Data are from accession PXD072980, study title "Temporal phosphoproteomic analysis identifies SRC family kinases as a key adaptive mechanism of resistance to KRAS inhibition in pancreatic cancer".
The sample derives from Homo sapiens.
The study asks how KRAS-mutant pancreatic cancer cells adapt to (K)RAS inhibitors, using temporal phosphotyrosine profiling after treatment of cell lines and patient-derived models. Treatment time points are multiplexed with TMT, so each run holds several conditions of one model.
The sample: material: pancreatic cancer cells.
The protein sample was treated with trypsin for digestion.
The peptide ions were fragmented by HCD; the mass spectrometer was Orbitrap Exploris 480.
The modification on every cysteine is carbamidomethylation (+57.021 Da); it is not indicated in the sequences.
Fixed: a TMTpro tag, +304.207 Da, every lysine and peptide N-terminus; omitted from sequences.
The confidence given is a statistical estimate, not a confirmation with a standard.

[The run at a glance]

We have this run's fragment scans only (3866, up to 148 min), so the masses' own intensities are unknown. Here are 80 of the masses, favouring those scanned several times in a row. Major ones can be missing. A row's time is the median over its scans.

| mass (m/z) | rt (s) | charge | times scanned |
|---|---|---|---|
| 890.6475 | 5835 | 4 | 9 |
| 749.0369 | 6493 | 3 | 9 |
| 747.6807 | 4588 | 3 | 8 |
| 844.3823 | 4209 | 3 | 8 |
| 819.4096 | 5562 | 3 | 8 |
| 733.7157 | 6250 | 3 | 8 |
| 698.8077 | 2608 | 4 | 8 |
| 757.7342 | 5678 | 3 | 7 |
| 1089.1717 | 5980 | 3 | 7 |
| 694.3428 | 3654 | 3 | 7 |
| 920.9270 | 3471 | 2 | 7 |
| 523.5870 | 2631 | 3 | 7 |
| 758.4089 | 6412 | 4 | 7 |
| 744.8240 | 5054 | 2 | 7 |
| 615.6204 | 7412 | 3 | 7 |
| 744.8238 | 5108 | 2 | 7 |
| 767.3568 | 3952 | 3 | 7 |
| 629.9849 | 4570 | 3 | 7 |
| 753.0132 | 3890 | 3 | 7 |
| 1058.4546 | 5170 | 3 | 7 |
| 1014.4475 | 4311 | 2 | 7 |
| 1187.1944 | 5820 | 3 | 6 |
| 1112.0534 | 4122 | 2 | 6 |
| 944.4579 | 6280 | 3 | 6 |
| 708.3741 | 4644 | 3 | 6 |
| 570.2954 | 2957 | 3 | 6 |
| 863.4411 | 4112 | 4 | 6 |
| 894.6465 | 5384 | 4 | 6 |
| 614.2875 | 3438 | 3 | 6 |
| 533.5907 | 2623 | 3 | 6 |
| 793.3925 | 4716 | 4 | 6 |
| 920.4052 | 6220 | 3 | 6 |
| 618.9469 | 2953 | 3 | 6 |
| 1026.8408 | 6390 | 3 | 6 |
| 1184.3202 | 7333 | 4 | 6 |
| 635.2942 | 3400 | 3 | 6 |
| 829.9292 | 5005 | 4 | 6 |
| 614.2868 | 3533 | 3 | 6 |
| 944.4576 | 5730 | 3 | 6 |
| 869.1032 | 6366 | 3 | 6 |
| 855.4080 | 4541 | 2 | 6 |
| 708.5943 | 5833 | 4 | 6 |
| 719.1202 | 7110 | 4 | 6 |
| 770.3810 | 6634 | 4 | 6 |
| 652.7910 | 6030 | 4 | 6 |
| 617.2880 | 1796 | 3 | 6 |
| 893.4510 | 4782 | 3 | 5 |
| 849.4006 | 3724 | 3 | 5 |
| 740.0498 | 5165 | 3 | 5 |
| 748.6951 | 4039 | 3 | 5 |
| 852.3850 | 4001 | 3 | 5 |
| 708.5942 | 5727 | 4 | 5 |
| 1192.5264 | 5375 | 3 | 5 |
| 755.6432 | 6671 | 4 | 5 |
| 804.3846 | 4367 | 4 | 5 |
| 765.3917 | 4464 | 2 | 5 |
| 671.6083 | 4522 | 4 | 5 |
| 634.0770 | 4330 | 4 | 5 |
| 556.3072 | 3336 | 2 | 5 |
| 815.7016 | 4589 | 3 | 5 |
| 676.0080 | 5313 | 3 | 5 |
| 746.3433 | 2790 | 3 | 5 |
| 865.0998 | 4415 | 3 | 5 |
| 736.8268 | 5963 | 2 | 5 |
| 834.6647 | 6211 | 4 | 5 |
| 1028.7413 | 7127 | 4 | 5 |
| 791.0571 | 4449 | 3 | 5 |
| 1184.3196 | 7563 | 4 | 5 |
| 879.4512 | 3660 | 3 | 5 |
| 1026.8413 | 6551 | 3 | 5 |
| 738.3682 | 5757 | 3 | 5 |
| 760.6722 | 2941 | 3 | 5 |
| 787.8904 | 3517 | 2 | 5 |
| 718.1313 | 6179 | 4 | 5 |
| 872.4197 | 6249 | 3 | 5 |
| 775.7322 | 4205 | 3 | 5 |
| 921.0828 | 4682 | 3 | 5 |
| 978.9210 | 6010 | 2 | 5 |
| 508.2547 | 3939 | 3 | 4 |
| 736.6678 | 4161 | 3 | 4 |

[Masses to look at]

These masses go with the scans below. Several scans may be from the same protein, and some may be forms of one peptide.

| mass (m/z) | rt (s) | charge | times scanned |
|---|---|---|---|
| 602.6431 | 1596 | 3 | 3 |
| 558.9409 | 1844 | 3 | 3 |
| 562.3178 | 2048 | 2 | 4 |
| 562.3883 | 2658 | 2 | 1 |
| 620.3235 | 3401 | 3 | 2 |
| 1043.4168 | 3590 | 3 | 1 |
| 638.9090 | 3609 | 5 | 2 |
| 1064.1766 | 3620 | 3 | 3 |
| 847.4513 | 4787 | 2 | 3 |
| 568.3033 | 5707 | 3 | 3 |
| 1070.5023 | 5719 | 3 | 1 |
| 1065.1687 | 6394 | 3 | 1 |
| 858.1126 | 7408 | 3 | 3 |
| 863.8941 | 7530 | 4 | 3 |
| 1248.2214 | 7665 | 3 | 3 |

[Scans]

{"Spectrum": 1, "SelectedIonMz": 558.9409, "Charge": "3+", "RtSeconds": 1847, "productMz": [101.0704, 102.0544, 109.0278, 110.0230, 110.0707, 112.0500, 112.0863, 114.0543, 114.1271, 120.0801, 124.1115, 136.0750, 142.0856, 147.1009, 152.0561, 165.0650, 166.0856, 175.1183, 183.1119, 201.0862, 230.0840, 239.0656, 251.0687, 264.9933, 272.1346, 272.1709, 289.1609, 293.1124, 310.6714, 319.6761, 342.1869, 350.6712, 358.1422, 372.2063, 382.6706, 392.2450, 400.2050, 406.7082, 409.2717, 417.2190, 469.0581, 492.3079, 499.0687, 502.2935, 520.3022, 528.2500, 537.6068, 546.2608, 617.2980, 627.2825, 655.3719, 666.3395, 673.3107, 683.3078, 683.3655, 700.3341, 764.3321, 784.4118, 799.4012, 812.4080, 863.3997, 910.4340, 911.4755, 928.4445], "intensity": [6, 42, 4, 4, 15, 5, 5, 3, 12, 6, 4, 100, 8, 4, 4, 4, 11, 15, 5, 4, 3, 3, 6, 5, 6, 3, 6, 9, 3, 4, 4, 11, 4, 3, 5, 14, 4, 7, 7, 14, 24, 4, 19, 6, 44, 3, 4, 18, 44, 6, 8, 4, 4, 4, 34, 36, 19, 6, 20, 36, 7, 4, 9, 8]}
Leading candidate: SQYEVM(+15.99)AEQNR, confident, 99%
Ion assignments:
| m/z | ion |
|---|---|
| 101.0704 | imm Q |
| 102.0544 | imm E |
| 112.0863 | imm R-NH3 |
| 136.0750 | imm Y |
| 175.1183 | y1+ |
| 201.0862 | internal-AE |
| 272.1346 | y2-NH3+ |
| 289.1609 | y2+ |
| 293.1124 | internal-YE |
| 350.6712 | y6-CH4SO++ |
| 382.6706 | y6++ |
| 392.2450 | b1+ |
| 417.2190 | y3+ |
| 492.3079 | a2+ |
| 502.2935 | b2-H2O+ |
| 520.3022 | b2+ |
| 528.2500 | y4-H2O+ |
| 537.6068 | p-CH4SO+++ |
| 546.2608 | y4+ |
| 617.2980 | y5+ |
| 655.3719 | a3+ |
| 666.3395 | b3-NH3+ |
| 683.3655 | b3+ |
| 700.3341 | y6-CH4SO+ |
| 764.3321 | y6+ |
| 784.4118 | a4+ |
| 799.4012 | y7-CH4SO+ |
| 812.4080 | b4+ |
| 863.3997 | y7+ |
| 911.4755 | b5+ |
| 928.4445 | y8-CH4SO+ |

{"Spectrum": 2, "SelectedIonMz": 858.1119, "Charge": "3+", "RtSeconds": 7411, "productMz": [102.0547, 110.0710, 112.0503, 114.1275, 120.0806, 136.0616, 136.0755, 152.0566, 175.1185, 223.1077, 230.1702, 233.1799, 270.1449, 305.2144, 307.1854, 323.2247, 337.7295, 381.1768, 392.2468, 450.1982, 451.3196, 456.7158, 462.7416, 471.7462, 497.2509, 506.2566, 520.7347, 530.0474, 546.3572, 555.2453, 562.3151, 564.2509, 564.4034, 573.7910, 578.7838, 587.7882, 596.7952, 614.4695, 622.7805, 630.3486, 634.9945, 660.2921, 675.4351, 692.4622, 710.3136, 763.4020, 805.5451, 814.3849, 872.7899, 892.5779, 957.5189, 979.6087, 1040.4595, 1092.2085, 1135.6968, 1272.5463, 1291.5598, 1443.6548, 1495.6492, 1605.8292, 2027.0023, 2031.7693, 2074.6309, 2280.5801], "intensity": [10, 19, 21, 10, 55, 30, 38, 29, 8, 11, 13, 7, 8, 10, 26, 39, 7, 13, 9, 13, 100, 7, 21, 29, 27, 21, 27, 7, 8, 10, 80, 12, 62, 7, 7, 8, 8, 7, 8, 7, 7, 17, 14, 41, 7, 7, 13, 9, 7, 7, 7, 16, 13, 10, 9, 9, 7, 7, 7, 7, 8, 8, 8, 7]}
Leading candidate: SST(+79.97)PPGESYFGVSSLQLK, leaning, 75%; or SS(+79.97)TPPGESYFGVSSLQLK, doubtful, 25%
The site of the modification is ambiguous.
Ion assignments for the leading candidate:
| m/z | ion |
|---|---|
| 102.0547 | imm E |
| 120.0806 | imm F |
| 136.0755 | imm Y |
| 305.2144 | cleaved tag |
| 381.1768 | internal-PPGE |
| 392.2468 | b1+ |
| 451.3196 | y1+ |
| 562.3151 | b3-H3PO4+ |
| 564.4034 | y2+ |
| 660.2921 | b3+ |
| 675.4351 | y3-NH3+ |
| 692.4622 | y3+ |
| 805.5451 | y4+ |
| 892.5779 | y5+ |
| 979.6087 | y6+ |
| 1040.4595 | b7+ |
| 1135.6968 | y8+ |
| 1272.5463 | b9-H2O+ |

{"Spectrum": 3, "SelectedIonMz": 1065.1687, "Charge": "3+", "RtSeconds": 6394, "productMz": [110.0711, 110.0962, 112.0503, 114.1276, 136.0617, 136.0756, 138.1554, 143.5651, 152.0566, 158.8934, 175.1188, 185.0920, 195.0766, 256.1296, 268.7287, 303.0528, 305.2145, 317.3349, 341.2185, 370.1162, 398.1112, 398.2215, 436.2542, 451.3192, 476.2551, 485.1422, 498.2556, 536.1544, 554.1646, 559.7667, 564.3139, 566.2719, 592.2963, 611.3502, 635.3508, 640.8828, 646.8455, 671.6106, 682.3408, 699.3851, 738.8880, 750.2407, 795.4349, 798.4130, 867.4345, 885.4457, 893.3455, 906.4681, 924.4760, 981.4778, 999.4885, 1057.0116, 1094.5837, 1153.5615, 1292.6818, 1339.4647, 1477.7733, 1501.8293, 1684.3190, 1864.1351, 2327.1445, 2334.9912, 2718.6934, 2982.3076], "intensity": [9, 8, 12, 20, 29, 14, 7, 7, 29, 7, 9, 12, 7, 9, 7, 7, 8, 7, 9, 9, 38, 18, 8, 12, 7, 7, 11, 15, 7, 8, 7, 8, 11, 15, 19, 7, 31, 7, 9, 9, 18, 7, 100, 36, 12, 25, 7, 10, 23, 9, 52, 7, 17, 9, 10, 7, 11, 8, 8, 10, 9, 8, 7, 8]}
Leading candidate: MQAYSNPGY(+79.97)SSFPSPTGLEPSCK, leaning, 75%; or MQAYSNPGYS(+79.97)SFPSPTGLEPSCK, doubtful, 10%; or MQAYSNPGYSS(+79.97)FPSPTGLEPSCK, doubtful, 10%
The site of the modification is ambiguous.
Ion assignments for the leading candidate:
| m/z | ion |
|---|---|
| 136.0756 | imm Y |
| 185.0920 | internal-PS |
| 256.1296 | internal-PTG |
| 305.2145 | cleaved tag |
| 398.1112 | internal-PGY(+79.97) |
| 398.2215 | y4++ |
| 436.2542 | b1+ |
| 451.3192 | y1+ |
| 485.1422 | internal-PGY(+79.97)S |
| 498.2556 | internal-PTGLE |
| 564.3139 | b2+ |
| 611.3502 | y2+ |
| 635.3508 | b3+ |
| 646.8455 | y9++ |
| 738.8880 | y11++ |
| 795.4349 | y4+ |
| 798.4130 | b4+ |
| 867.4345 | b5-H2O+ |
| 885.4457 | b5+ |
| 906.4681 | y5-H2O+ |
| 924.4760 | y5+ |
| 981.4778 | b6-H2O+ |
| 999.4885 | b6+ |
| 1094.5837 | y7+ |
| 1153.5615 | b8+ |
| 1292.6818 | y9+ |

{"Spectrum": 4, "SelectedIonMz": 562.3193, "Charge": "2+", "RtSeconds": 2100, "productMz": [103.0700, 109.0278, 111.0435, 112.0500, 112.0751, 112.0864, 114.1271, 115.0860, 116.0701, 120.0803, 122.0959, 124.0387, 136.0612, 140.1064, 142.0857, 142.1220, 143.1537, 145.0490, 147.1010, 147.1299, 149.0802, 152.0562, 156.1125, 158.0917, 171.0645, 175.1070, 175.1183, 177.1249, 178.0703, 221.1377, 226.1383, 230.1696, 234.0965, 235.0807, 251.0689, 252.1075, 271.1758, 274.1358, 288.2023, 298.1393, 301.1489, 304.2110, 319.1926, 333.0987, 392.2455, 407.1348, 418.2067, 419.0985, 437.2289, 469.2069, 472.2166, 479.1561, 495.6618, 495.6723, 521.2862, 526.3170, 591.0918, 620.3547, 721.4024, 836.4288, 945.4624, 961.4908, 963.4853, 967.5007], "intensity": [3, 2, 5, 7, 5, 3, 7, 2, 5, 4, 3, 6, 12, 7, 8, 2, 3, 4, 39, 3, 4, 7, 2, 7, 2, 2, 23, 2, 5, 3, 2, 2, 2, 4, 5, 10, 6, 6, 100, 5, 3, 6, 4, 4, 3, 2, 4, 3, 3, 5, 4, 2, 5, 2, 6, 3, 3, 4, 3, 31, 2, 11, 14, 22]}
Leading candidate: SEVTDLR, fairly confident, 85%; or other, doubtful, 15%
Ion assignments:
| m/z | ion |
|---|---|
| 112.0864 | imm R-NH3 |
| 158.0917 | y1-NH3+ |
| 175.1183 | y1+ |
| 271.1758 | y2-NH3+ |
| 288.2023 | y2+ |
| 392.2455 | b1+ |
| 521.2862 | b2+ |
| 620.3547 | b3+ |
| 721.4024 | b4+ |
| 836.4288 | b5+ |

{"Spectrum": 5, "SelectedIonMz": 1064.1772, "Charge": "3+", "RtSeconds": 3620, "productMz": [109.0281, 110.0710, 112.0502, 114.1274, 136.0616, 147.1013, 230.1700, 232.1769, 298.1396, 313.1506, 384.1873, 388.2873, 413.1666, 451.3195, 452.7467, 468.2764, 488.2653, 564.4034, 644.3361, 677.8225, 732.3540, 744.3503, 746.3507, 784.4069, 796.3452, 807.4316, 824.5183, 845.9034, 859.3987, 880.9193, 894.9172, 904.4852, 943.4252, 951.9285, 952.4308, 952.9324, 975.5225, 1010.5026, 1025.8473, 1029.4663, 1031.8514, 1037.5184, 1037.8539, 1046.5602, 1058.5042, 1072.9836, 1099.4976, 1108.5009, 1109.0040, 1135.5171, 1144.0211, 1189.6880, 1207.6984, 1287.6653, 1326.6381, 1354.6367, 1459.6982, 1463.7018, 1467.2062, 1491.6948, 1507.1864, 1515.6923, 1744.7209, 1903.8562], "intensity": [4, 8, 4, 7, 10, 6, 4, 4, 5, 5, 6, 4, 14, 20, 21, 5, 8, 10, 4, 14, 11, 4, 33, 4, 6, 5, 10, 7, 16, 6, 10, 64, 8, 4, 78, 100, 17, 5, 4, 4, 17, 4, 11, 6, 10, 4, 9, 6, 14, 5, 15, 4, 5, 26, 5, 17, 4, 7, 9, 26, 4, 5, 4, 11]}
Leading candidate: YCRPESQEHPEADPGSAAPY(+79.97)LK, confident, 99%
Ion assignments:
| m/z | ion |
|---|---|
| 110.0710 | imm H |
| 298.1396 | internal-PEA |
| 313.1506 | internal-PGSA |
| 384.1873 | internal-PGSAA |
| 413.1666 | internal-PEAD |
| 451.3195 | y1+ |
| 452.7467 | y4++ |
| 468.2764 | b1+ |
| 488.2653 | y5++ |
| 564.4034 | y2+ |
| 644.3361 | y9++ |
| 677.8225 | b8++ |
| 746.3507 | b9++ |
| 784.4069 | b3+ |
| 807.4316 | y3+ |
| 859.3987 | b11++ |
| 894.9172 | b12++ |
| 904.4852 | y4+ |
| 943.4252 | b13-H2O++ |
| 952.4308 | b13++ |
| 952.9324 | b13++ isotope |
| 975.5225 | y5+ |
| 1010.5026 | b5+ |
| 1029.4663 | b15++ |
| 1046.5602 | y6+ |
| 1058.5042 | p-NH3+++ |
| 1072.9836 | b16++ |
| 1099.4976 | b17-H2O++ |
| 1108.5009 | b17++ |
| 1109.0040 | b17++ isotope |
| 1135.5171 | b18-NH3++ |
| 1144.0211 | b18++ |
| 1287.6653 | y9+ |
| 1326.6381 | a8+ |
| 1354.6367 | b8+ |
| 1463.7018 | a9+ |
| 1491.6948 | b9+ |
| 1903.8562 | b13+ |

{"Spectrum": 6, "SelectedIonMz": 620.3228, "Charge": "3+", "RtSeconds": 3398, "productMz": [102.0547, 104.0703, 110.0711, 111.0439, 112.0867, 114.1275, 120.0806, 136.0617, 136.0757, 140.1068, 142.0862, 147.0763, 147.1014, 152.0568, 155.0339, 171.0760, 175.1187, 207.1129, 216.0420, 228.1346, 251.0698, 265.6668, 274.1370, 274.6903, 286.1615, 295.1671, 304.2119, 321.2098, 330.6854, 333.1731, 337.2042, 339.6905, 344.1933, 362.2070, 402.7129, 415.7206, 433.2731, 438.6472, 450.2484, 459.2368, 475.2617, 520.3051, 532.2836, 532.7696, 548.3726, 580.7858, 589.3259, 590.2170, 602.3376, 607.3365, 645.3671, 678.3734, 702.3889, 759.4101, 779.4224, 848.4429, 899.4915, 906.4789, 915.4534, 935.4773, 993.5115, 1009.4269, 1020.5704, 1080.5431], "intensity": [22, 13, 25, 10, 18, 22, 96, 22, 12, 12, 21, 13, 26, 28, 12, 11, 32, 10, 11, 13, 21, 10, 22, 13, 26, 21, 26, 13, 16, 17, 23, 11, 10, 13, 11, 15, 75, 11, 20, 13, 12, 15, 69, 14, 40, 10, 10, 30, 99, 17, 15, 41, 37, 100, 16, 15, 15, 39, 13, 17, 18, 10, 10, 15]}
Leading candidate: QSSATSSFGGLGGGSVR, confident, 99%
Ion assignments:
| m/z | ion |
|---|---|
| 112.0867 | imm R-NH3 |
| 120.0806 | imm F |
| 175.1187 | y1+ |
| 228.1346 | internal-GGL |
| 344.1933 | y3-NH3+ |
| 433.2731 | b1+ |
| 475.2617 | y5+ |
| 520.3051 | b2+ |
| 532.2836 | y6+ |
| 589.3259 | b3-H2O+ |
| 607.3365 | b3+ |
| 645.3671 | y7+ |
| 678.3734 | b4+ |
| 702.3889 | y8+ |
| 759.4101 | y9+ |
| 779.4224 | b5+ |
| 848.4429 | b6-H2O+ |
| 906.4789 | y10+ |
| 935.4773 | b7-H2O+ |
| 993.5115 | y11+ |
| 1080.5431 | y12+ |

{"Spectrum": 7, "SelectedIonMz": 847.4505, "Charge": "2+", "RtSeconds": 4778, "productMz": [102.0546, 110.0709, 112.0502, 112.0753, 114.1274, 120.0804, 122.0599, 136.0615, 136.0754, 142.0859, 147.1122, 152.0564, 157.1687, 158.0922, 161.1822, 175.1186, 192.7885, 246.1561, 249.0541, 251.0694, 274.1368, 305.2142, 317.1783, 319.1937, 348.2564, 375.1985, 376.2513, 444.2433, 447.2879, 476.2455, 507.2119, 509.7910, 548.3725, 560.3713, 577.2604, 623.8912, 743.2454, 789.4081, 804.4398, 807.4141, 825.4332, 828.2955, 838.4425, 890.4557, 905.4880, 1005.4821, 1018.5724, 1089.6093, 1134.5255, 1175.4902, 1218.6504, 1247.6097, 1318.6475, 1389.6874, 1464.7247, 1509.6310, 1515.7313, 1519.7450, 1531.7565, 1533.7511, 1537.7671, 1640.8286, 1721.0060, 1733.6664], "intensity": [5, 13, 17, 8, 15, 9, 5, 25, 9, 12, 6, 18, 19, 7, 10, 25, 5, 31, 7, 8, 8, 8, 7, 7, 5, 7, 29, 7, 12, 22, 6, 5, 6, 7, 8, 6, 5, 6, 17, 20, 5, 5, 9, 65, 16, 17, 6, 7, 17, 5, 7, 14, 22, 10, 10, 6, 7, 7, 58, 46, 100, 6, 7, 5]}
Leading candidate: AALEDTLAETEAR, confident, 99%
Ion assignments:
| m/z | ion |
|---|---|
| 102.0546 | imm E |
| 158.0922 | y1-NH3+ |
| 175.1186 | y1+ |
| 246.1561 | y2+ |
| 305.2142 | cleaved tag |
| 348.2564 | a1+ |
| 375.1985 | y3+ |
| 376.2513 | b1+ |
| 447.2879 | b2+ |
| 476.2455 | y4+ |
| 560.3713 | b3+ |
| 789.4081 | y7+ |
| 804.4398 | b5+ |
| 838.4425 | p-H2O++ |
| 890.4557 | y8+ |
| 905.4880 | b6+ |
| 1005.4821 | y9+ |
| 1018.5724 | b7+ |
| 1089.6093 | b8+ |
| 1134.5255 | y10+ |
| 1218.6504 | b9+ |
| 1247.6097 | y11+ |
| 1318.6475 | y12+ |

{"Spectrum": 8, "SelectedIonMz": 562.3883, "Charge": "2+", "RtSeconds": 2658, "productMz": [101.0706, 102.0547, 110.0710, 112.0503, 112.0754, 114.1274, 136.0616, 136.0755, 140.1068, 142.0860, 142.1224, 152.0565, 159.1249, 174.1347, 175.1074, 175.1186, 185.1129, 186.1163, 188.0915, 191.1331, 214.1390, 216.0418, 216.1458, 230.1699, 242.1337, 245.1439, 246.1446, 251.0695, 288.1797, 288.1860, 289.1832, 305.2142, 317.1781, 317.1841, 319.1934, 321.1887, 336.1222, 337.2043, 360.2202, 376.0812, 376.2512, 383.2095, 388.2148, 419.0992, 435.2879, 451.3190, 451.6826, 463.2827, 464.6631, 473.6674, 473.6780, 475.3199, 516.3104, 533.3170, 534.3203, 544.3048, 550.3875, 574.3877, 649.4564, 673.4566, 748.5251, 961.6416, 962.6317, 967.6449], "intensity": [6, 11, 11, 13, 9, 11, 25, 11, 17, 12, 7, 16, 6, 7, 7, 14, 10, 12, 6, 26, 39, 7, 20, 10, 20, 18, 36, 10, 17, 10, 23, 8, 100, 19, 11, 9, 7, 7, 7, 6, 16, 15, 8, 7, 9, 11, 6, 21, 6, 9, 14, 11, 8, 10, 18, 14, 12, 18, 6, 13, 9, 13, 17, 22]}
Leading candidate: unassigned

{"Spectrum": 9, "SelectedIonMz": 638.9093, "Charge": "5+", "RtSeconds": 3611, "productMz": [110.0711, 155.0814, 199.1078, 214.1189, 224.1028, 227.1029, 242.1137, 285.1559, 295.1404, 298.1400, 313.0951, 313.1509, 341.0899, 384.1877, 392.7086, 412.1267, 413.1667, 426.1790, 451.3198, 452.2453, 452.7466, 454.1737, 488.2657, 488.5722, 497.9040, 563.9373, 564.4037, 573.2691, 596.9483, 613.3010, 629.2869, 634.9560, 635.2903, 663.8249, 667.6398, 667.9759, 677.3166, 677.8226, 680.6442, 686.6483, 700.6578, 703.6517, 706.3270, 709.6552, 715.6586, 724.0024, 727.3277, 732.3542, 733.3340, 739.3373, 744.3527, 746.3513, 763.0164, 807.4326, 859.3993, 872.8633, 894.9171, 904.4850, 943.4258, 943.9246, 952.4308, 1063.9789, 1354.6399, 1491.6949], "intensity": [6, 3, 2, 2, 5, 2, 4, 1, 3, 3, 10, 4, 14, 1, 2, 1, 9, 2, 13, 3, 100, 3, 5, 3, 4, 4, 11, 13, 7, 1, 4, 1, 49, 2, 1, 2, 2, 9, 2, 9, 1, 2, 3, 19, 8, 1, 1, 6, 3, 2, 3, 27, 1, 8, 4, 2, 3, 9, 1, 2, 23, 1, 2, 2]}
The same neutral mass as scan 5, in a different charge state and at about the same time. Shared peaks include scan 5's b12++, b13++, y1+, y2+, y3+, y4+, y4++ and y5++.
Leading candidate: YCRPESQEHPEADPGSAAPY(+79.97)LK, confident, 99%
Ion assignments:
| m/z | ion |
|---|---|
| 110.0711 | imm H |
| 155.0814 | internal-PG |
| 199.1078 | internal-PE-CO |
| 224.1028 | internal-PGS-H2O |
| 227.1029 | internal-PE |
| 242.1137 | internal-PGS |
| 298.1400 | internal-PEA |
| 313.0951 | internal-PY(+79.97)-CO |
| 313.1509 | internal-PGSA |
| 341.0899 | internal-PY(+79.97) |
| 384.1877 | internal-PGSAA |
| 392.7086 | b3++ |
| 412.1267 | internal-APY(+79.97) |
| 413.1667 | internal-PEAD |
| 451.3198 | y1+ |
| 452.7466 | y4++ |
| 454.1737 | internal-PY(+79.97)L |
| 488.2657 | y5++ |
| 497.9040 | b9+++ |
| 564.4037 | y2+ |
| 573.2691 | b11+++ |
| 596.9483 | b12+++ |
| 613.3010 | b7++ |
| 635.2903 | b13+++ |
| 667.6398 | b14+++ |
| 667.9759 | b14+++ isotope |
| 677.8226 | b8++ |
| 686.6483 | b15+++ |
| 715.6586 | b16+++ |
| 739.3373 | b17+++ |
| 746.3513 | b9++ |
| 763.0164 | b18+++ |
| 807.4326 | y3+ |
| 859.3993 | b11++ |
| 894.9171 | b12++ |
| 904.4850 | y4+ |
| 943.4258 | b13-H2O++ |
| 943.9246 | b13-NH3++ |
| 952.4308 | b13++ |
| 1063.9789 | b16-H2O++ |
| 1354.6399 | b8+ |
| 1491.6949 | b9+ |

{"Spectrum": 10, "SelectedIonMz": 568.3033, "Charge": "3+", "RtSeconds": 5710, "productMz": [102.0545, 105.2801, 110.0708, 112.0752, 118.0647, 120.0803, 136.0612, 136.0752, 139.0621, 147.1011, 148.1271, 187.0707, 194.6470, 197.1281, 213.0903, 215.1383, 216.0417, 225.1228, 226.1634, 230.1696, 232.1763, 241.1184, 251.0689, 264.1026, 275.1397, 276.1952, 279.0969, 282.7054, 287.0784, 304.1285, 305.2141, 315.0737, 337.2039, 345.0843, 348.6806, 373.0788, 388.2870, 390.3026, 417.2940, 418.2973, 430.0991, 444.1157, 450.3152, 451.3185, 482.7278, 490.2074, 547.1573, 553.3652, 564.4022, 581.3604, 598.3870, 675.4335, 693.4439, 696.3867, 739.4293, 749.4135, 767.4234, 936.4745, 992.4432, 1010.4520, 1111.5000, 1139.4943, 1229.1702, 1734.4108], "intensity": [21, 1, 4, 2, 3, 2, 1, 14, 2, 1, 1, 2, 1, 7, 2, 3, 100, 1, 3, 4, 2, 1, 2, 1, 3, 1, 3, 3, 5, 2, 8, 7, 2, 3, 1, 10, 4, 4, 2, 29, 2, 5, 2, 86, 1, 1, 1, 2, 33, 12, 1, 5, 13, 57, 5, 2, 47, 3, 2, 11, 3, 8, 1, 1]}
Leading candidate: LYDAY(+79.97)ELK, confident, 99%
Ion assignments:
| m/z | ion |
|---|---|
| 102.0545 | imm E |
| 136.0752 | imm Y |
| 187.0707 | internal-DA |
| 216.0417 | imm Y(ph) |
| 226.1634 | y1++ |
| 279.0969 | internal-YD |
| 282.7054 | y2++ |
| 287.0784 | internal-AY(+79.97)-CO |
| 305.2141 | cleaved tag |
| 315.0737 | internal-AY(+79.97) |
| 345.0843 | internal-Y(+79.97)E-CO |
| 373.0788 | internal-Y(+79.97)E |
| 390.3026 | a1+ |
| 418.2973 | b1+ |
| 430.0991 | internal-DAY(+79.97) |
| 444.1157 | internal-AY(+79.97)E |
| 451.3185 | y1+ |
| 553.3652 | a2+ |
| 564.4022 | y2+ |
| 581.3604 | b2+ |
| 675.4335 | y3-H2O+ |
| 693.4439 | y3+ |
| 696.3867 | b3+ |
| 739.4293 | a4+ |
| 749.4135 | b4-H2O+ |
| 767.4234 | b4+ |
| 936.4745 | y4+ |
| 992.4432 | b5-H2O+ |
| 1010.4520 | b5+ |
| 1111.5000 | a6+ |
| 1139.4943 | b6+ |

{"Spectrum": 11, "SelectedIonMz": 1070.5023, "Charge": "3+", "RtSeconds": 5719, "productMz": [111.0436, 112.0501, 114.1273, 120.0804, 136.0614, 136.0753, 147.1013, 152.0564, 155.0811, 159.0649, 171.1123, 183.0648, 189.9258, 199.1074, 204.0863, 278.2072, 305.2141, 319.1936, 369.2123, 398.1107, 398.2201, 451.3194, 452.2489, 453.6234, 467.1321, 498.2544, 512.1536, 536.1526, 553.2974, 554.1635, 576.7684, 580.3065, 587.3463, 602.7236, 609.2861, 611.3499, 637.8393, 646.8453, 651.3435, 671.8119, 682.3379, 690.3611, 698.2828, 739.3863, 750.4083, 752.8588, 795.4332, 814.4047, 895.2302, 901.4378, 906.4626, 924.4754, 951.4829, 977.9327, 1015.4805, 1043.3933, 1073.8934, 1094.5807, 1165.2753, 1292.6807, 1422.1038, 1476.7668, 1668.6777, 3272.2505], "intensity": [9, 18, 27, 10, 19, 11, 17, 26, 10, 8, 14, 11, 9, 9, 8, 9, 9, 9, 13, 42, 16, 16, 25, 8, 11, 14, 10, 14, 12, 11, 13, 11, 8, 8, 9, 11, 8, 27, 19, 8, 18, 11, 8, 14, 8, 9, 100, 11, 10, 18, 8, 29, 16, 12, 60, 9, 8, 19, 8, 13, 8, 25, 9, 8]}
Leading candidate: M(+15.99)QAYSNPGY(+79.97)SSFPSPTGLEPSCK, leaning, 80%; or M(+15.99)QAYSNPGYS(+79.97)SFPSPTGLEPSCK, doubtful, 10%; or M(+15.99)QAYSNPGYSS(+79.97)FPSPTGLEPSCK, doubtful, 5%
The site of the modification is ambiguous.
Ion assignments for the leading candidate:
| m/z | ion |
|---|---|
| 120.0804 | imm F |
| 136.0753 | imm Y |
| 155.0811 | internal-PG |
| 171.1123 | internal-GL |
| 199.1074 | internal-PT |
| 305.2141 | cleaved tag |
| 369.2123 | internal-PTGL |
| 398.1107 | internal-PGY(+79.97) |
| 398.2201 | y4++ |
| 451.3194 | y1+ |
| 452.2489 | b1+ |
| 498.2544 | internal-PTGLE |
| 512.1536 | internal-NPGY(+79.97) |
| 553.2974 | internal-PSPTGL |
| 580.3065 | b2+ |
| 587.3463 | b3-CH4SO+ |
| 611.3499 | y2+ |
| 637.8393 | y9-H2O++ |
| 646.8453 | y9++ |
| 651.3435 | b3+ |
| 690.3611 | y10++ |
| 750.4083 | b4-CH4SO+ |
| 795.4332 | y4+ |
| 814.4047 | b4+ |
| 901.4378 | b5+ |
| 906.4626 | y5-H2O+ |
| 924.4754 | y5+ |
| 951.4829 | b6-CH4SO+ |
| 1015.4805 | b6+ |
| 1094.5807 | y7+ |
| 1292.6807 | y9+ |
| 1476.7668 | y11+ |

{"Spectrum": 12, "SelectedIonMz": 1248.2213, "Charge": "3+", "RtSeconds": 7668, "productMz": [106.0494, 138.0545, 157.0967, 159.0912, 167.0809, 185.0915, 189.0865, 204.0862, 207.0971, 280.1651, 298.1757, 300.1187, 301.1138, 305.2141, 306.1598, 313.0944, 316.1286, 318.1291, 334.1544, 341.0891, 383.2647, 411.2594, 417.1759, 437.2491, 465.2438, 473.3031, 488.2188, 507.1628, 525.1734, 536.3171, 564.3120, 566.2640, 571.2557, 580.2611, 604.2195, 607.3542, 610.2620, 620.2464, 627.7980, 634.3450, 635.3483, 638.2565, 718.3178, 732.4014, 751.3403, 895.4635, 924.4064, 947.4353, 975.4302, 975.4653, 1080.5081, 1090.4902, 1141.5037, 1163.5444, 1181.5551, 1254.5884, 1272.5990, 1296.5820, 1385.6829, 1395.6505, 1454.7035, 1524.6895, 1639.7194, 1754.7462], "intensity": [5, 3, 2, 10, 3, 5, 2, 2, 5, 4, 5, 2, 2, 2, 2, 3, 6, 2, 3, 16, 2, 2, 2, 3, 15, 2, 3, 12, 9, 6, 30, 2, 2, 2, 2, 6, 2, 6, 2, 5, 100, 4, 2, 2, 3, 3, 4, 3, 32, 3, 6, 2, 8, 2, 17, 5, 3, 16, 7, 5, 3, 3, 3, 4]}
Leading candidate: CVAPY(+79.97)PSLLSSEDNADDEVDTRPASFWETS, confident, 99%
Ion assignments:
| m/z | ion |
|---|---|
| 106.0494 | y1+ |
| 157.0967 | internal-PS-CO |
| 159.0912 | imm W |
| 167.0809 | internal-PS-H2O |
| 185.0915 | internal-PS |
| 189.0865 | y2-H2O+ |
| 207.0971 | y2+ |
| 280.1651 | internal-PSL-H2O |
| 298.1757 | internal-PSL |
| 301.1138 | internal-DNA |
| 305.2141 | cleaved tag |
| 306.1598 | internal-FW-CO |
| 313.0944 | internal-PY(+79.97)-CO |
| 316.1286 | internal-WE |
| 318.1291 | y3-H2O+ |
| 334.1544 | internal-FW |
| 341.0891 | internal-PY(+79.97) |
| 411.2594 | internal-PSLL |
| 417.1759 | internal-WET |
| 437.2491 | a1+ |
| 465.2438 | b1+ |
| 525.1734 | internal-PY(+79.97)PS |
| 536.3171 | a2+ |
| 564.3120 | b2+ |
| 607.3542 | a3+ |
| 635.3483 | b3+ |
| 638.2565 | internal-PY(+79.97)PSL |
| 718.3178 | internal-PASFWE |
| 732.4014 | b4+ |
| 751.3403 | internal-PY(+79.97)PSLL |
| 924.4064 | y8+ |
| 947.4353 | a5+ |
| 975.4302 | b5+ |
| 1080.5081 | y9+ |
| 1141.5037 | b7-H2O+ |
| 1163.5444 | y10-H2O+ |
| 1181.5551 | y10+ |
| 1254.5884 | b8-H2O+ |
| 1272.5990 | b8+ |
| 1296.5820 | y11+ |
| 1385.6829 | b9+ |
| 1395.6505 | y12+ |
| 1454.7035 | b10-H2O+ |
| 1524.6895 | y13+ |
| 1639.7194 | y14+ |
| 1754.7462 | y15+ |

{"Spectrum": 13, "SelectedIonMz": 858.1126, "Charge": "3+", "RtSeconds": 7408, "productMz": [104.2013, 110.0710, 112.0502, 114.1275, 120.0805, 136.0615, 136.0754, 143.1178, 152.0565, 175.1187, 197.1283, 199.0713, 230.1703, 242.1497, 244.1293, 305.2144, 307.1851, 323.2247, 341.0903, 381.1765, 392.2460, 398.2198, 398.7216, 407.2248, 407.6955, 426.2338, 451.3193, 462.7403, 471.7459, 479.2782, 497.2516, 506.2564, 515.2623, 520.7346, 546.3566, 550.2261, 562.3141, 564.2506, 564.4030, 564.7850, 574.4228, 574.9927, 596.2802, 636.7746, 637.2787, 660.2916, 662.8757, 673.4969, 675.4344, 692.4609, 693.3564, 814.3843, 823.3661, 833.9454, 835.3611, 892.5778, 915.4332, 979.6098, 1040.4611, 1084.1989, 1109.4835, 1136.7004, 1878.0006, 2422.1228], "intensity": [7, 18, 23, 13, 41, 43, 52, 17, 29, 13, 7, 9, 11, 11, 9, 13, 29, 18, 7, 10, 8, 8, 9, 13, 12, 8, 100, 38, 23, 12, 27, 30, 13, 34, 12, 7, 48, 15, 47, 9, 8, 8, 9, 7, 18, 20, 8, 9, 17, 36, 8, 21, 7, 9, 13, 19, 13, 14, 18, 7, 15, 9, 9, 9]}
Leading candidate: SST(+79.97)PPGESYFGVSSLQLK, confident, 98%
Ion assignments:
| m/z | ion |
|---|---|
| 120.0805 | imm F |
| 136.0754 | imm Y |
| 244.1293 | internal-GVS |
| 305.2144 | cleaved tag |
| 381.1765 | internal-PPGE |
| 392.2460 | b1+ |
| 451.3193 | y1+ |
| 479.2782 | b2+ |
| 562.3141 | b3-H3PO4+ |
| 564.4030 | y2+ |
| 660.2916 | b3+ |
| 675.4344 | y3-NH3+ |
| 692.4609 | y3+ |
| 892.5778 | y5+ |
| 979.6098 | y6+ |
| 1040.4611 | b7+ |
| 1109.4835 | b8-H2O+ |

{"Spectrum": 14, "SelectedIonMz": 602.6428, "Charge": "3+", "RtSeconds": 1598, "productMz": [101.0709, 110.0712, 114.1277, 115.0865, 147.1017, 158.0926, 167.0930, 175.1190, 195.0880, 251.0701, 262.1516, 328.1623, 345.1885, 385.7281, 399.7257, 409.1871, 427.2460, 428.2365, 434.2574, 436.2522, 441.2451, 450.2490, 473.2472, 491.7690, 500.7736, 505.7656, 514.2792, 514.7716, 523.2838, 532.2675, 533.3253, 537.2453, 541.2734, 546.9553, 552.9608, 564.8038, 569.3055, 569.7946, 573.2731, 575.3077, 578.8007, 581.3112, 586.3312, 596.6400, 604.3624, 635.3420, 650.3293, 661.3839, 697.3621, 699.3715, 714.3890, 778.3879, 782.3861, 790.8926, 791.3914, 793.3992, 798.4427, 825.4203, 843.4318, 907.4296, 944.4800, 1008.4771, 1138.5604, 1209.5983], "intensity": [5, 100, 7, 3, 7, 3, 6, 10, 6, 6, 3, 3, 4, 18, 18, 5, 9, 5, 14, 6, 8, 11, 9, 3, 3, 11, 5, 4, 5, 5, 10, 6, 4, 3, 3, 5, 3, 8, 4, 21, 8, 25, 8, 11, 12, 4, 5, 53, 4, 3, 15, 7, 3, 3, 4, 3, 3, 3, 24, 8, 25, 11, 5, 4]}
Leading candidate: EVAGHTEQLQM(+15.99)SR, confident, 99%
Ion assignments:
| m/z | ion |
|---|---|
| 101.0709 | imm Q |
| 110.0712 | imm H |
| 158.0926 | y1-NH3+ |
| 167.0930 | internal-GH-CO |
| 175.1190 | y1+ |
| 195.0880 | internal-GH |
| 262.1516 | y2+ |
| 345.1885 | y3-CH4SO+ |
| 399.7257 | b5++ |
| 409.1871 | y3+ |
| 434.2574 | b1+ |
| 441.2451 | b6-H2O++ |
| 450.2490 | b6++ |
| 473.2472 | y4-CH4SO+ |
| 505.7656 | b7-H2O++ |
| 514.7716 | b7++ |
| 533.3253 | b2+ |
| 537.2453 | y4+ |
| 541.2734 | y9-CH4SO++ |
| 569.7946 | b8-H2O++ |
| 573.2731 | y9++ |
| 578.8007 | b8++ |
| 581.3112 | p-CH4SO+++ |
| 586.3312 | y5-CH4SO+ |
| 596.6400 | p-H2O+++ |
| 604.3624 | b3+ |
| 635.3420 | b9++ |
| 650.3293 | y5+ |
| 661.3839 | b4+ |
| 699.3715 | b10++ |
| 714.3890 | y6-CH4SO+ |
| 778.3879 | y6+ |
| 798.4427 | b5+ |
| 843.4318 | y7-CH4SO+ |
| 907.4296 | y7+ |
| 944.4800 | y8-CH4SO+ |
| 1008.4771 | y8+ |
| 1138.5604 | y10-CH4SO+ |
| 1209.5983 | y11-CH4SO+ |

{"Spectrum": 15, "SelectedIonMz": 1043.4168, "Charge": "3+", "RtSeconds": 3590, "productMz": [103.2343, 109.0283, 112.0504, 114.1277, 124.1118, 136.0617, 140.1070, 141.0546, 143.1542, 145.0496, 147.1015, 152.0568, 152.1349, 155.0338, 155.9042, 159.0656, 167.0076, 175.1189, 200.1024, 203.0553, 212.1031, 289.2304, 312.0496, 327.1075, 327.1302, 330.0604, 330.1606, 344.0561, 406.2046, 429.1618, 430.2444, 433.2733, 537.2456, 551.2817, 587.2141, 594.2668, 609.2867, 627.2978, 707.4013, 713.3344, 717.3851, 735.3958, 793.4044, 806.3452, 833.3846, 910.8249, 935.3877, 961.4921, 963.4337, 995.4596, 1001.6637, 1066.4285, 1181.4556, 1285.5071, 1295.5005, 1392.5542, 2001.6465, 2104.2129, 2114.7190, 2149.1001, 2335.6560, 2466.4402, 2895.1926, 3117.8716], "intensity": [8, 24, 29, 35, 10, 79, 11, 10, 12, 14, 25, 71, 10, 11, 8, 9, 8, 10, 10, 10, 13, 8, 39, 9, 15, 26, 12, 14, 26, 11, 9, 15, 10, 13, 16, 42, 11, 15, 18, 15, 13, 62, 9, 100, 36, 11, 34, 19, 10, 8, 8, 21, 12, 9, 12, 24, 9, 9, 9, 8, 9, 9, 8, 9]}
Leading candidate: QNSTPESDY(+79.97)DNTPNDMEPDGMGSSR, fairly confident, 90%; or QNSTPES(+79.97)DYDNTPNDMEPDGMGSSR, doubtful, 5%
The site of the modification is ambiguous.
Ion assignments for the leading candidate:
| m/z | ion |
|---|---|
| 175.1189 | y1+ |
| 327.1302 | internal-PND |
| 406.2046 | y4+ |
| 429.1618 | internal-PESD |
| 433.2733 | b1+ |
| 537.2456 | y5+ |
| 587.2141 | internal-PNDME |
| 594.2668 | y6+ |
| 707.4013 | a4+ |
| 717.3851 | b4-H2O+ |
| 735.3958 | b4+ |
| 806.3452 | y8+ |
| 935.3877 | y9+ |
| 961.4921 | b6+ |
| 1066.4285 | y10+ |
| 1181.4556 | y11+ |
| 1295.5005 | y12+ |
| 1392.5542 | y13+ |

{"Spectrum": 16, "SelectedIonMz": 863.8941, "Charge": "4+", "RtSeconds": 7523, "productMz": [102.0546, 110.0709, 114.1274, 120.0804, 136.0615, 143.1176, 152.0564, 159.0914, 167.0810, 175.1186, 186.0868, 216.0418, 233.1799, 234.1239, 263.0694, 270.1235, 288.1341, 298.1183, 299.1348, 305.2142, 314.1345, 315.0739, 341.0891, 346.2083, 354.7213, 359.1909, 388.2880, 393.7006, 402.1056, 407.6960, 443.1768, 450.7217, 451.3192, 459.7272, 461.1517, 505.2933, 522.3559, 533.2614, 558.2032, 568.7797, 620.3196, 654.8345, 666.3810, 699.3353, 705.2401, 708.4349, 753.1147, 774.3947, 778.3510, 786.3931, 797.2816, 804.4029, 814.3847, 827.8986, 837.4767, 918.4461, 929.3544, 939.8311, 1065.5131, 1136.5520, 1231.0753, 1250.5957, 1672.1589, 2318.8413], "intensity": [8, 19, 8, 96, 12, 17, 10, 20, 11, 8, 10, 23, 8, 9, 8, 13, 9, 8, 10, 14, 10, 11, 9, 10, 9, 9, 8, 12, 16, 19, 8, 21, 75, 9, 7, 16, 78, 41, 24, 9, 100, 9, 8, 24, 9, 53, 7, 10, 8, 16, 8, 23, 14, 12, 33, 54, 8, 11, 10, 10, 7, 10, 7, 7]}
Leading candidate: EADPSNFANFSAY(+79.97)PSEEDM(+15.99)IEWAK, fairly confident, 85%; or EADPSNFANFS(+79.97)AYPSEEDM(+15.99)IEWAK, doubtful, 15%
The site of the modification is ambiguous.
Ion assignments for the leading candidate:
| m/z | ion |
|---|---|
| 102.0546 | imm E |
| 120.0804 | imm F |
| 159.0914 | imm W |
| 186.0868 | internal-AN |
| 216.0418 | imm Y(ph) |
| 263.0694 | internal-DM(+15.99) |
| 299.1348 | internal-PSN |
| 305.2142 | cleaved tag |
| 314.1345 | internal-PSE |
| 315.0739 | internal-AY(+79.97) |
| 341.0891 | internal-Y(+79.97)P |
| 346.2083 | y3-NH3++ |
| 354.7213 | y3++ |
| 402.1056 | internal-SAY(+79.97) |
| 443.1768 | internal-PSEE |
| 451.3192 | y1+ |
| 461.1517 | internal-SEED |
| 505.2933 | b2+ |
| 522.3559 | y2+ |
| 558.2032 | internal-PSEED |
| 620.3196 | b3+ |
| 705.2401 | internal-PSEEDM(+15.99) |
| 708.4349 | y3+ |
| 786.3931 | b5-H2O+ |
| 804.4029 | b5+ |
| 827.8986 | y11++ |
| 837.4767 | y4+ |
| 918.4461 | b6+ |
| 1065.5131 | b7+ |
| 1136.5520 | b8+ |
| 1250.5957 | b9+ |

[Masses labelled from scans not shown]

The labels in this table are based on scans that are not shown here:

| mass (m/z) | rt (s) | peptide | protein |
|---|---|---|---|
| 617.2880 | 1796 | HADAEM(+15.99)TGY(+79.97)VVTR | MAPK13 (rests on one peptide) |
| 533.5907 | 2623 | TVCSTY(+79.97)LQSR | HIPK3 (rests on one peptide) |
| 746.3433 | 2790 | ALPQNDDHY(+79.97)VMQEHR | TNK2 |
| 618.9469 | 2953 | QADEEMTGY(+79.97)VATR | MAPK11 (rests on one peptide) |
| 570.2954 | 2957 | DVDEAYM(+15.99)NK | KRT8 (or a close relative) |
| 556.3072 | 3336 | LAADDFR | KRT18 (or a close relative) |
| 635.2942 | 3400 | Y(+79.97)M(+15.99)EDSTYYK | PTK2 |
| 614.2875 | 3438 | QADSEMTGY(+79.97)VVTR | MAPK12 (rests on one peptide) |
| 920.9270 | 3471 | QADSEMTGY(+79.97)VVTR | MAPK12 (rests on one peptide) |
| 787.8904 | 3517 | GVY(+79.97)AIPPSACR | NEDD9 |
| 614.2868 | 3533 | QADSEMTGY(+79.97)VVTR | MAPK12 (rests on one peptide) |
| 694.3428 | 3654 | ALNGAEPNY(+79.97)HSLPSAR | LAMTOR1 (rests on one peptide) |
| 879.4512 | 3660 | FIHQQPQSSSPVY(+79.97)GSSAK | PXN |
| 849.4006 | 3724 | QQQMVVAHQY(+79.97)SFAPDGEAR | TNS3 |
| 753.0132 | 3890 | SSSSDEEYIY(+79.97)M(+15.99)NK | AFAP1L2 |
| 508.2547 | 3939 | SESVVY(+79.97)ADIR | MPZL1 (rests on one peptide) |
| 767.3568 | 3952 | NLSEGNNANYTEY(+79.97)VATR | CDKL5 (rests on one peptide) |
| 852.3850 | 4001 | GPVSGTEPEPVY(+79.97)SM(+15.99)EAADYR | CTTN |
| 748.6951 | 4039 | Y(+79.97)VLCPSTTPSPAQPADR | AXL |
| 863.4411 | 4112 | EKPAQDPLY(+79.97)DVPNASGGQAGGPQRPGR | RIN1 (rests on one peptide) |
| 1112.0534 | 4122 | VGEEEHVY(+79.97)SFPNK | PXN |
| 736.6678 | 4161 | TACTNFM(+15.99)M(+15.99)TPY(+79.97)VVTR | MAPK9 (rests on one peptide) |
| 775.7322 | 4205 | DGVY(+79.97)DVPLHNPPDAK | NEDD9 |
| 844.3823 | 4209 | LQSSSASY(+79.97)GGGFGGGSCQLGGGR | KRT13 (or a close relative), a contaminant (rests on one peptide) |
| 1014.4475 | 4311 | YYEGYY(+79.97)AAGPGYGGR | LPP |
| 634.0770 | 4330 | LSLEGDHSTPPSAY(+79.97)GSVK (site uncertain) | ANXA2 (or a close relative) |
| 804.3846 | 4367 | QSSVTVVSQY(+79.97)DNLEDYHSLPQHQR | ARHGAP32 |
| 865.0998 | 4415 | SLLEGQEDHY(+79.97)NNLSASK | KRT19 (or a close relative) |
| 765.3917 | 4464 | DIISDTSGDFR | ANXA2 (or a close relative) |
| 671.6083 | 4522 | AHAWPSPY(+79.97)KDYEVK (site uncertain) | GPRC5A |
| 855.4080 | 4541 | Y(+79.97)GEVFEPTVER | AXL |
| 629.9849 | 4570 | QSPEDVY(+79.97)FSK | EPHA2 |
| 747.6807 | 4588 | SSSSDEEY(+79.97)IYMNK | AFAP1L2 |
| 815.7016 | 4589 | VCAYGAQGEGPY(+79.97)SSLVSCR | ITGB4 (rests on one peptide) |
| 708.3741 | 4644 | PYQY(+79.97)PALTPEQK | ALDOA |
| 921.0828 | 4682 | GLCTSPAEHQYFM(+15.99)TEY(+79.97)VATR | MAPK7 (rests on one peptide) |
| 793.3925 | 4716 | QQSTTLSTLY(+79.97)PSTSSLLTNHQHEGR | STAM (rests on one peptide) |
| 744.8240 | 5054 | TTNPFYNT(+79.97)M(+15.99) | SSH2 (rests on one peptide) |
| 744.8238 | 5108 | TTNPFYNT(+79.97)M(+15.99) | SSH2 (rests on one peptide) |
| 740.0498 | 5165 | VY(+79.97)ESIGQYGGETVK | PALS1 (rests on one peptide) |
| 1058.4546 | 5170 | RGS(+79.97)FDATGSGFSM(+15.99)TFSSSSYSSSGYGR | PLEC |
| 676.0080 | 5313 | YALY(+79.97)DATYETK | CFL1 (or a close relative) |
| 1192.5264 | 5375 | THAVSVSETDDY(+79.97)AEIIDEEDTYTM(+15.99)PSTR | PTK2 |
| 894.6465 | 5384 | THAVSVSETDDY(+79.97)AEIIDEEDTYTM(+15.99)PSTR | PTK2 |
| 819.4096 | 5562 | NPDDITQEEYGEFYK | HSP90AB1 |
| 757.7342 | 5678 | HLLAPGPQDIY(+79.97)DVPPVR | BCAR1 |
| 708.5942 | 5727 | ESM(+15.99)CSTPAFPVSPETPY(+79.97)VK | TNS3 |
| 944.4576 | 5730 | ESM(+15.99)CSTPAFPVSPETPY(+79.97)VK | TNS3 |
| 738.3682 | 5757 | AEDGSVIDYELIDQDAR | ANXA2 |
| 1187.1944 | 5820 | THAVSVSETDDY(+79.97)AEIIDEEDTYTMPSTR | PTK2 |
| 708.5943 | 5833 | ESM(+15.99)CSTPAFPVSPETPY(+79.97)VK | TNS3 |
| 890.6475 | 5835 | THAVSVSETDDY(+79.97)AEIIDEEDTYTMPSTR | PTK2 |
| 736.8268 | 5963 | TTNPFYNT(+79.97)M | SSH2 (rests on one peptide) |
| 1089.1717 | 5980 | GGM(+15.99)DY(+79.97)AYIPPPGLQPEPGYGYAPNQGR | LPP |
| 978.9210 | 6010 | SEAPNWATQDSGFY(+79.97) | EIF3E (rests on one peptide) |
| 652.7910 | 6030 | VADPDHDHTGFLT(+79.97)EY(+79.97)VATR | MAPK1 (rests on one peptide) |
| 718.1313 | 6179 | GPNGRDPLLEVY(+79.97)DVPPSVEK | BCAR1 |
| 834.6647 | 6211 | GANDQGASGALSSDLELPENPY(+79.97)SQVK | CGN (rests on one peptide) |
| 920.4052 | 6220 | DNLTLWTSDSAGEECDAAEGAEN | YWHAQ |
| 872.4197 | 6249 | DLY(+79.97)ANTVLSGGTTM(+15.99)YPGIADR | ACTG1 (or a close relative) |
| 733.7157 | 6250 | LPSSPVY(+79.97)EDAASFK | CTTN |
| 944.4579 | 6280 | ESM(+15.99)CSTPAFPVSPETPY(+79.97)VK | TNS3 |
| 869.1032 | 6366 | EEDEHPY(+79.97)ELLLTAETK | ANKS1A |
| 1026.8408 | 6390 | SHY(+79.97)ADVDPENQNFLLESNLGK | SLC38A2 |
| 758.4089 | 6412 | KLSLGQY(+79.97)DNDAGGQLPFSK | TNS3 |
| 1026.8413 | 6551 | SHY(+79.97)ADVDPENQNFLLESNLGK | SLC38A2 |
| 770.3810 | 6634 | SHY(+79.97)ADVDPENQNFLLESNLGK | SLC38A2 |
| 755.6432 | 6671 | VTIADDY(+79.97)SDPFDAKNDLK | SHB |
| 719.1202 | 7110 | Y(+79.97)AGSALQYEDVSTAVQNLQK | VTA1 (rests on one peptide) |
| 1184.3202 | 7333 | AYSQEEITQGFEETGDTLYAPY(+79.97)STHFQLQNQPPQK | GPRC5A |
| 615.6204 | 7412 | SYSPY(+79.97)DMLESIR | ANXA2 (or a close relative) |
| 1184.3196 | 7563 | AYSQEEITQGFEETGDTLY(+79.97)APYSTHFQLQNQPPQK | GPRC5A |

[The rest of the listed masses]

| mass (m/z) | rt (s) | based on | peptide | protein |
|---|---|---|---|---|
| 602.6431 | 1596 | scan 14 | EVAGHTEQLQM(+15.99)SR | KRT19 (or a close relative) |
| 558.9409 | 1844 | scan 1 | SQYEVM(+15.99)AEQNR | KRT19 (or a close relative) |
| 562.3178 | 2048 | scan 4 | SEVTDLR | KRT19 (or a close relative) |
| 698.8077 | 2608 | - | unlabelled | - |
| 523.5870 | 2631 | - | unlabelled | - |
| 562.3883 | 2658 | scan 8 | unlabelled | - |
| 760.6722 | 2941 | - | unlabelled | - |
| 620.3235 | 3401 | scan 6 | QSSATSSFGGLGGGSVR | KRT19 (or a close relative) |
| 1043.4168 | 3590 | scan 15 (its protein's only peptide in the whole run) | QNSTPESDY(+79.97)DNTPNDMEPDGMGSSR (site uncertain) | GIT2 (rests on one peptide) |
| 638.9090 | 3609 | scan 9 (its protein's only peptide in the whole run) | YCRPESQEHPEADPGSAAPY(+79.97)LK | STAT3 (rests on one peptide) |
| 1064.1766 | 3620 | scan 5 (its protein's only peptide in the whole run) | YCRPESQEHPEADPGSAAPY(+79.97)LK | STAT3 (rests on one peptide) |
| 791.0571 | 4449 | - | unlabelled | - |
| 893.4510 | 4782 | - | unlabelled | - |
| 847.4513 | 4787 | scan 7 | AALEDTLAETEAR | KRT19 (or a close relative) |
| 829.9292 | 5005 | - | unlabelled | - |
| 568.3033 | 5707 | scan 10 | LYDAY(+79.97)ELK | ANXA5 |
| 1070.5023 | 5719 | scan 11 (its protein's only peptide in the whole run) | M(+15.99)QAYSNPGY(+79.97)SSFPSPTGLEPSCK (site uncertain) | RFFL (rests on one peptide) |
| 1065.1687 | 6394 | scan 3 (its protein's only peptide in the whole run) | MQAYSNPGY(+79.97)SSFPSPTGLEPSCK (site uncertain) | RFFL (rests on one peptide) |
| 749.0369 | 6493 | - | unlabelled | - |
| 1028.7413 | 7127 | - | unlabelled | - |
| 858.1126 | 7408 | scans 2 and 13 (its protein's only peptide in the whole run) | SST(+79.97)PPGESYFGVSSLQLK | SRRM2 (rests on one peptide) |
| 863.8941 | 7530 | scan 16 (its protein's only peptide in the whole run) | EADPSNFANFSAY(+79.97)PSEEDM(+15.99)IEWAK (site uncertain) | EPS15 (rests on one peptide) |
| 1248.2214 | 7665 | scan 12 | CVAPY(+79.97)PSLLSSEDNADDEVDTRPASFWETS | MET |

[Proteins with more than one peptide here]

- Scans 1, 4, 6, 7 and 14: 5 peptides of Keratin, type I cytoskeletal 19 (KRT19, P08727). These scans cover residues 8-24, 254-264, 281-300 and 318-330 of its 400 residues. 1 of the peptides could also come from a close relative.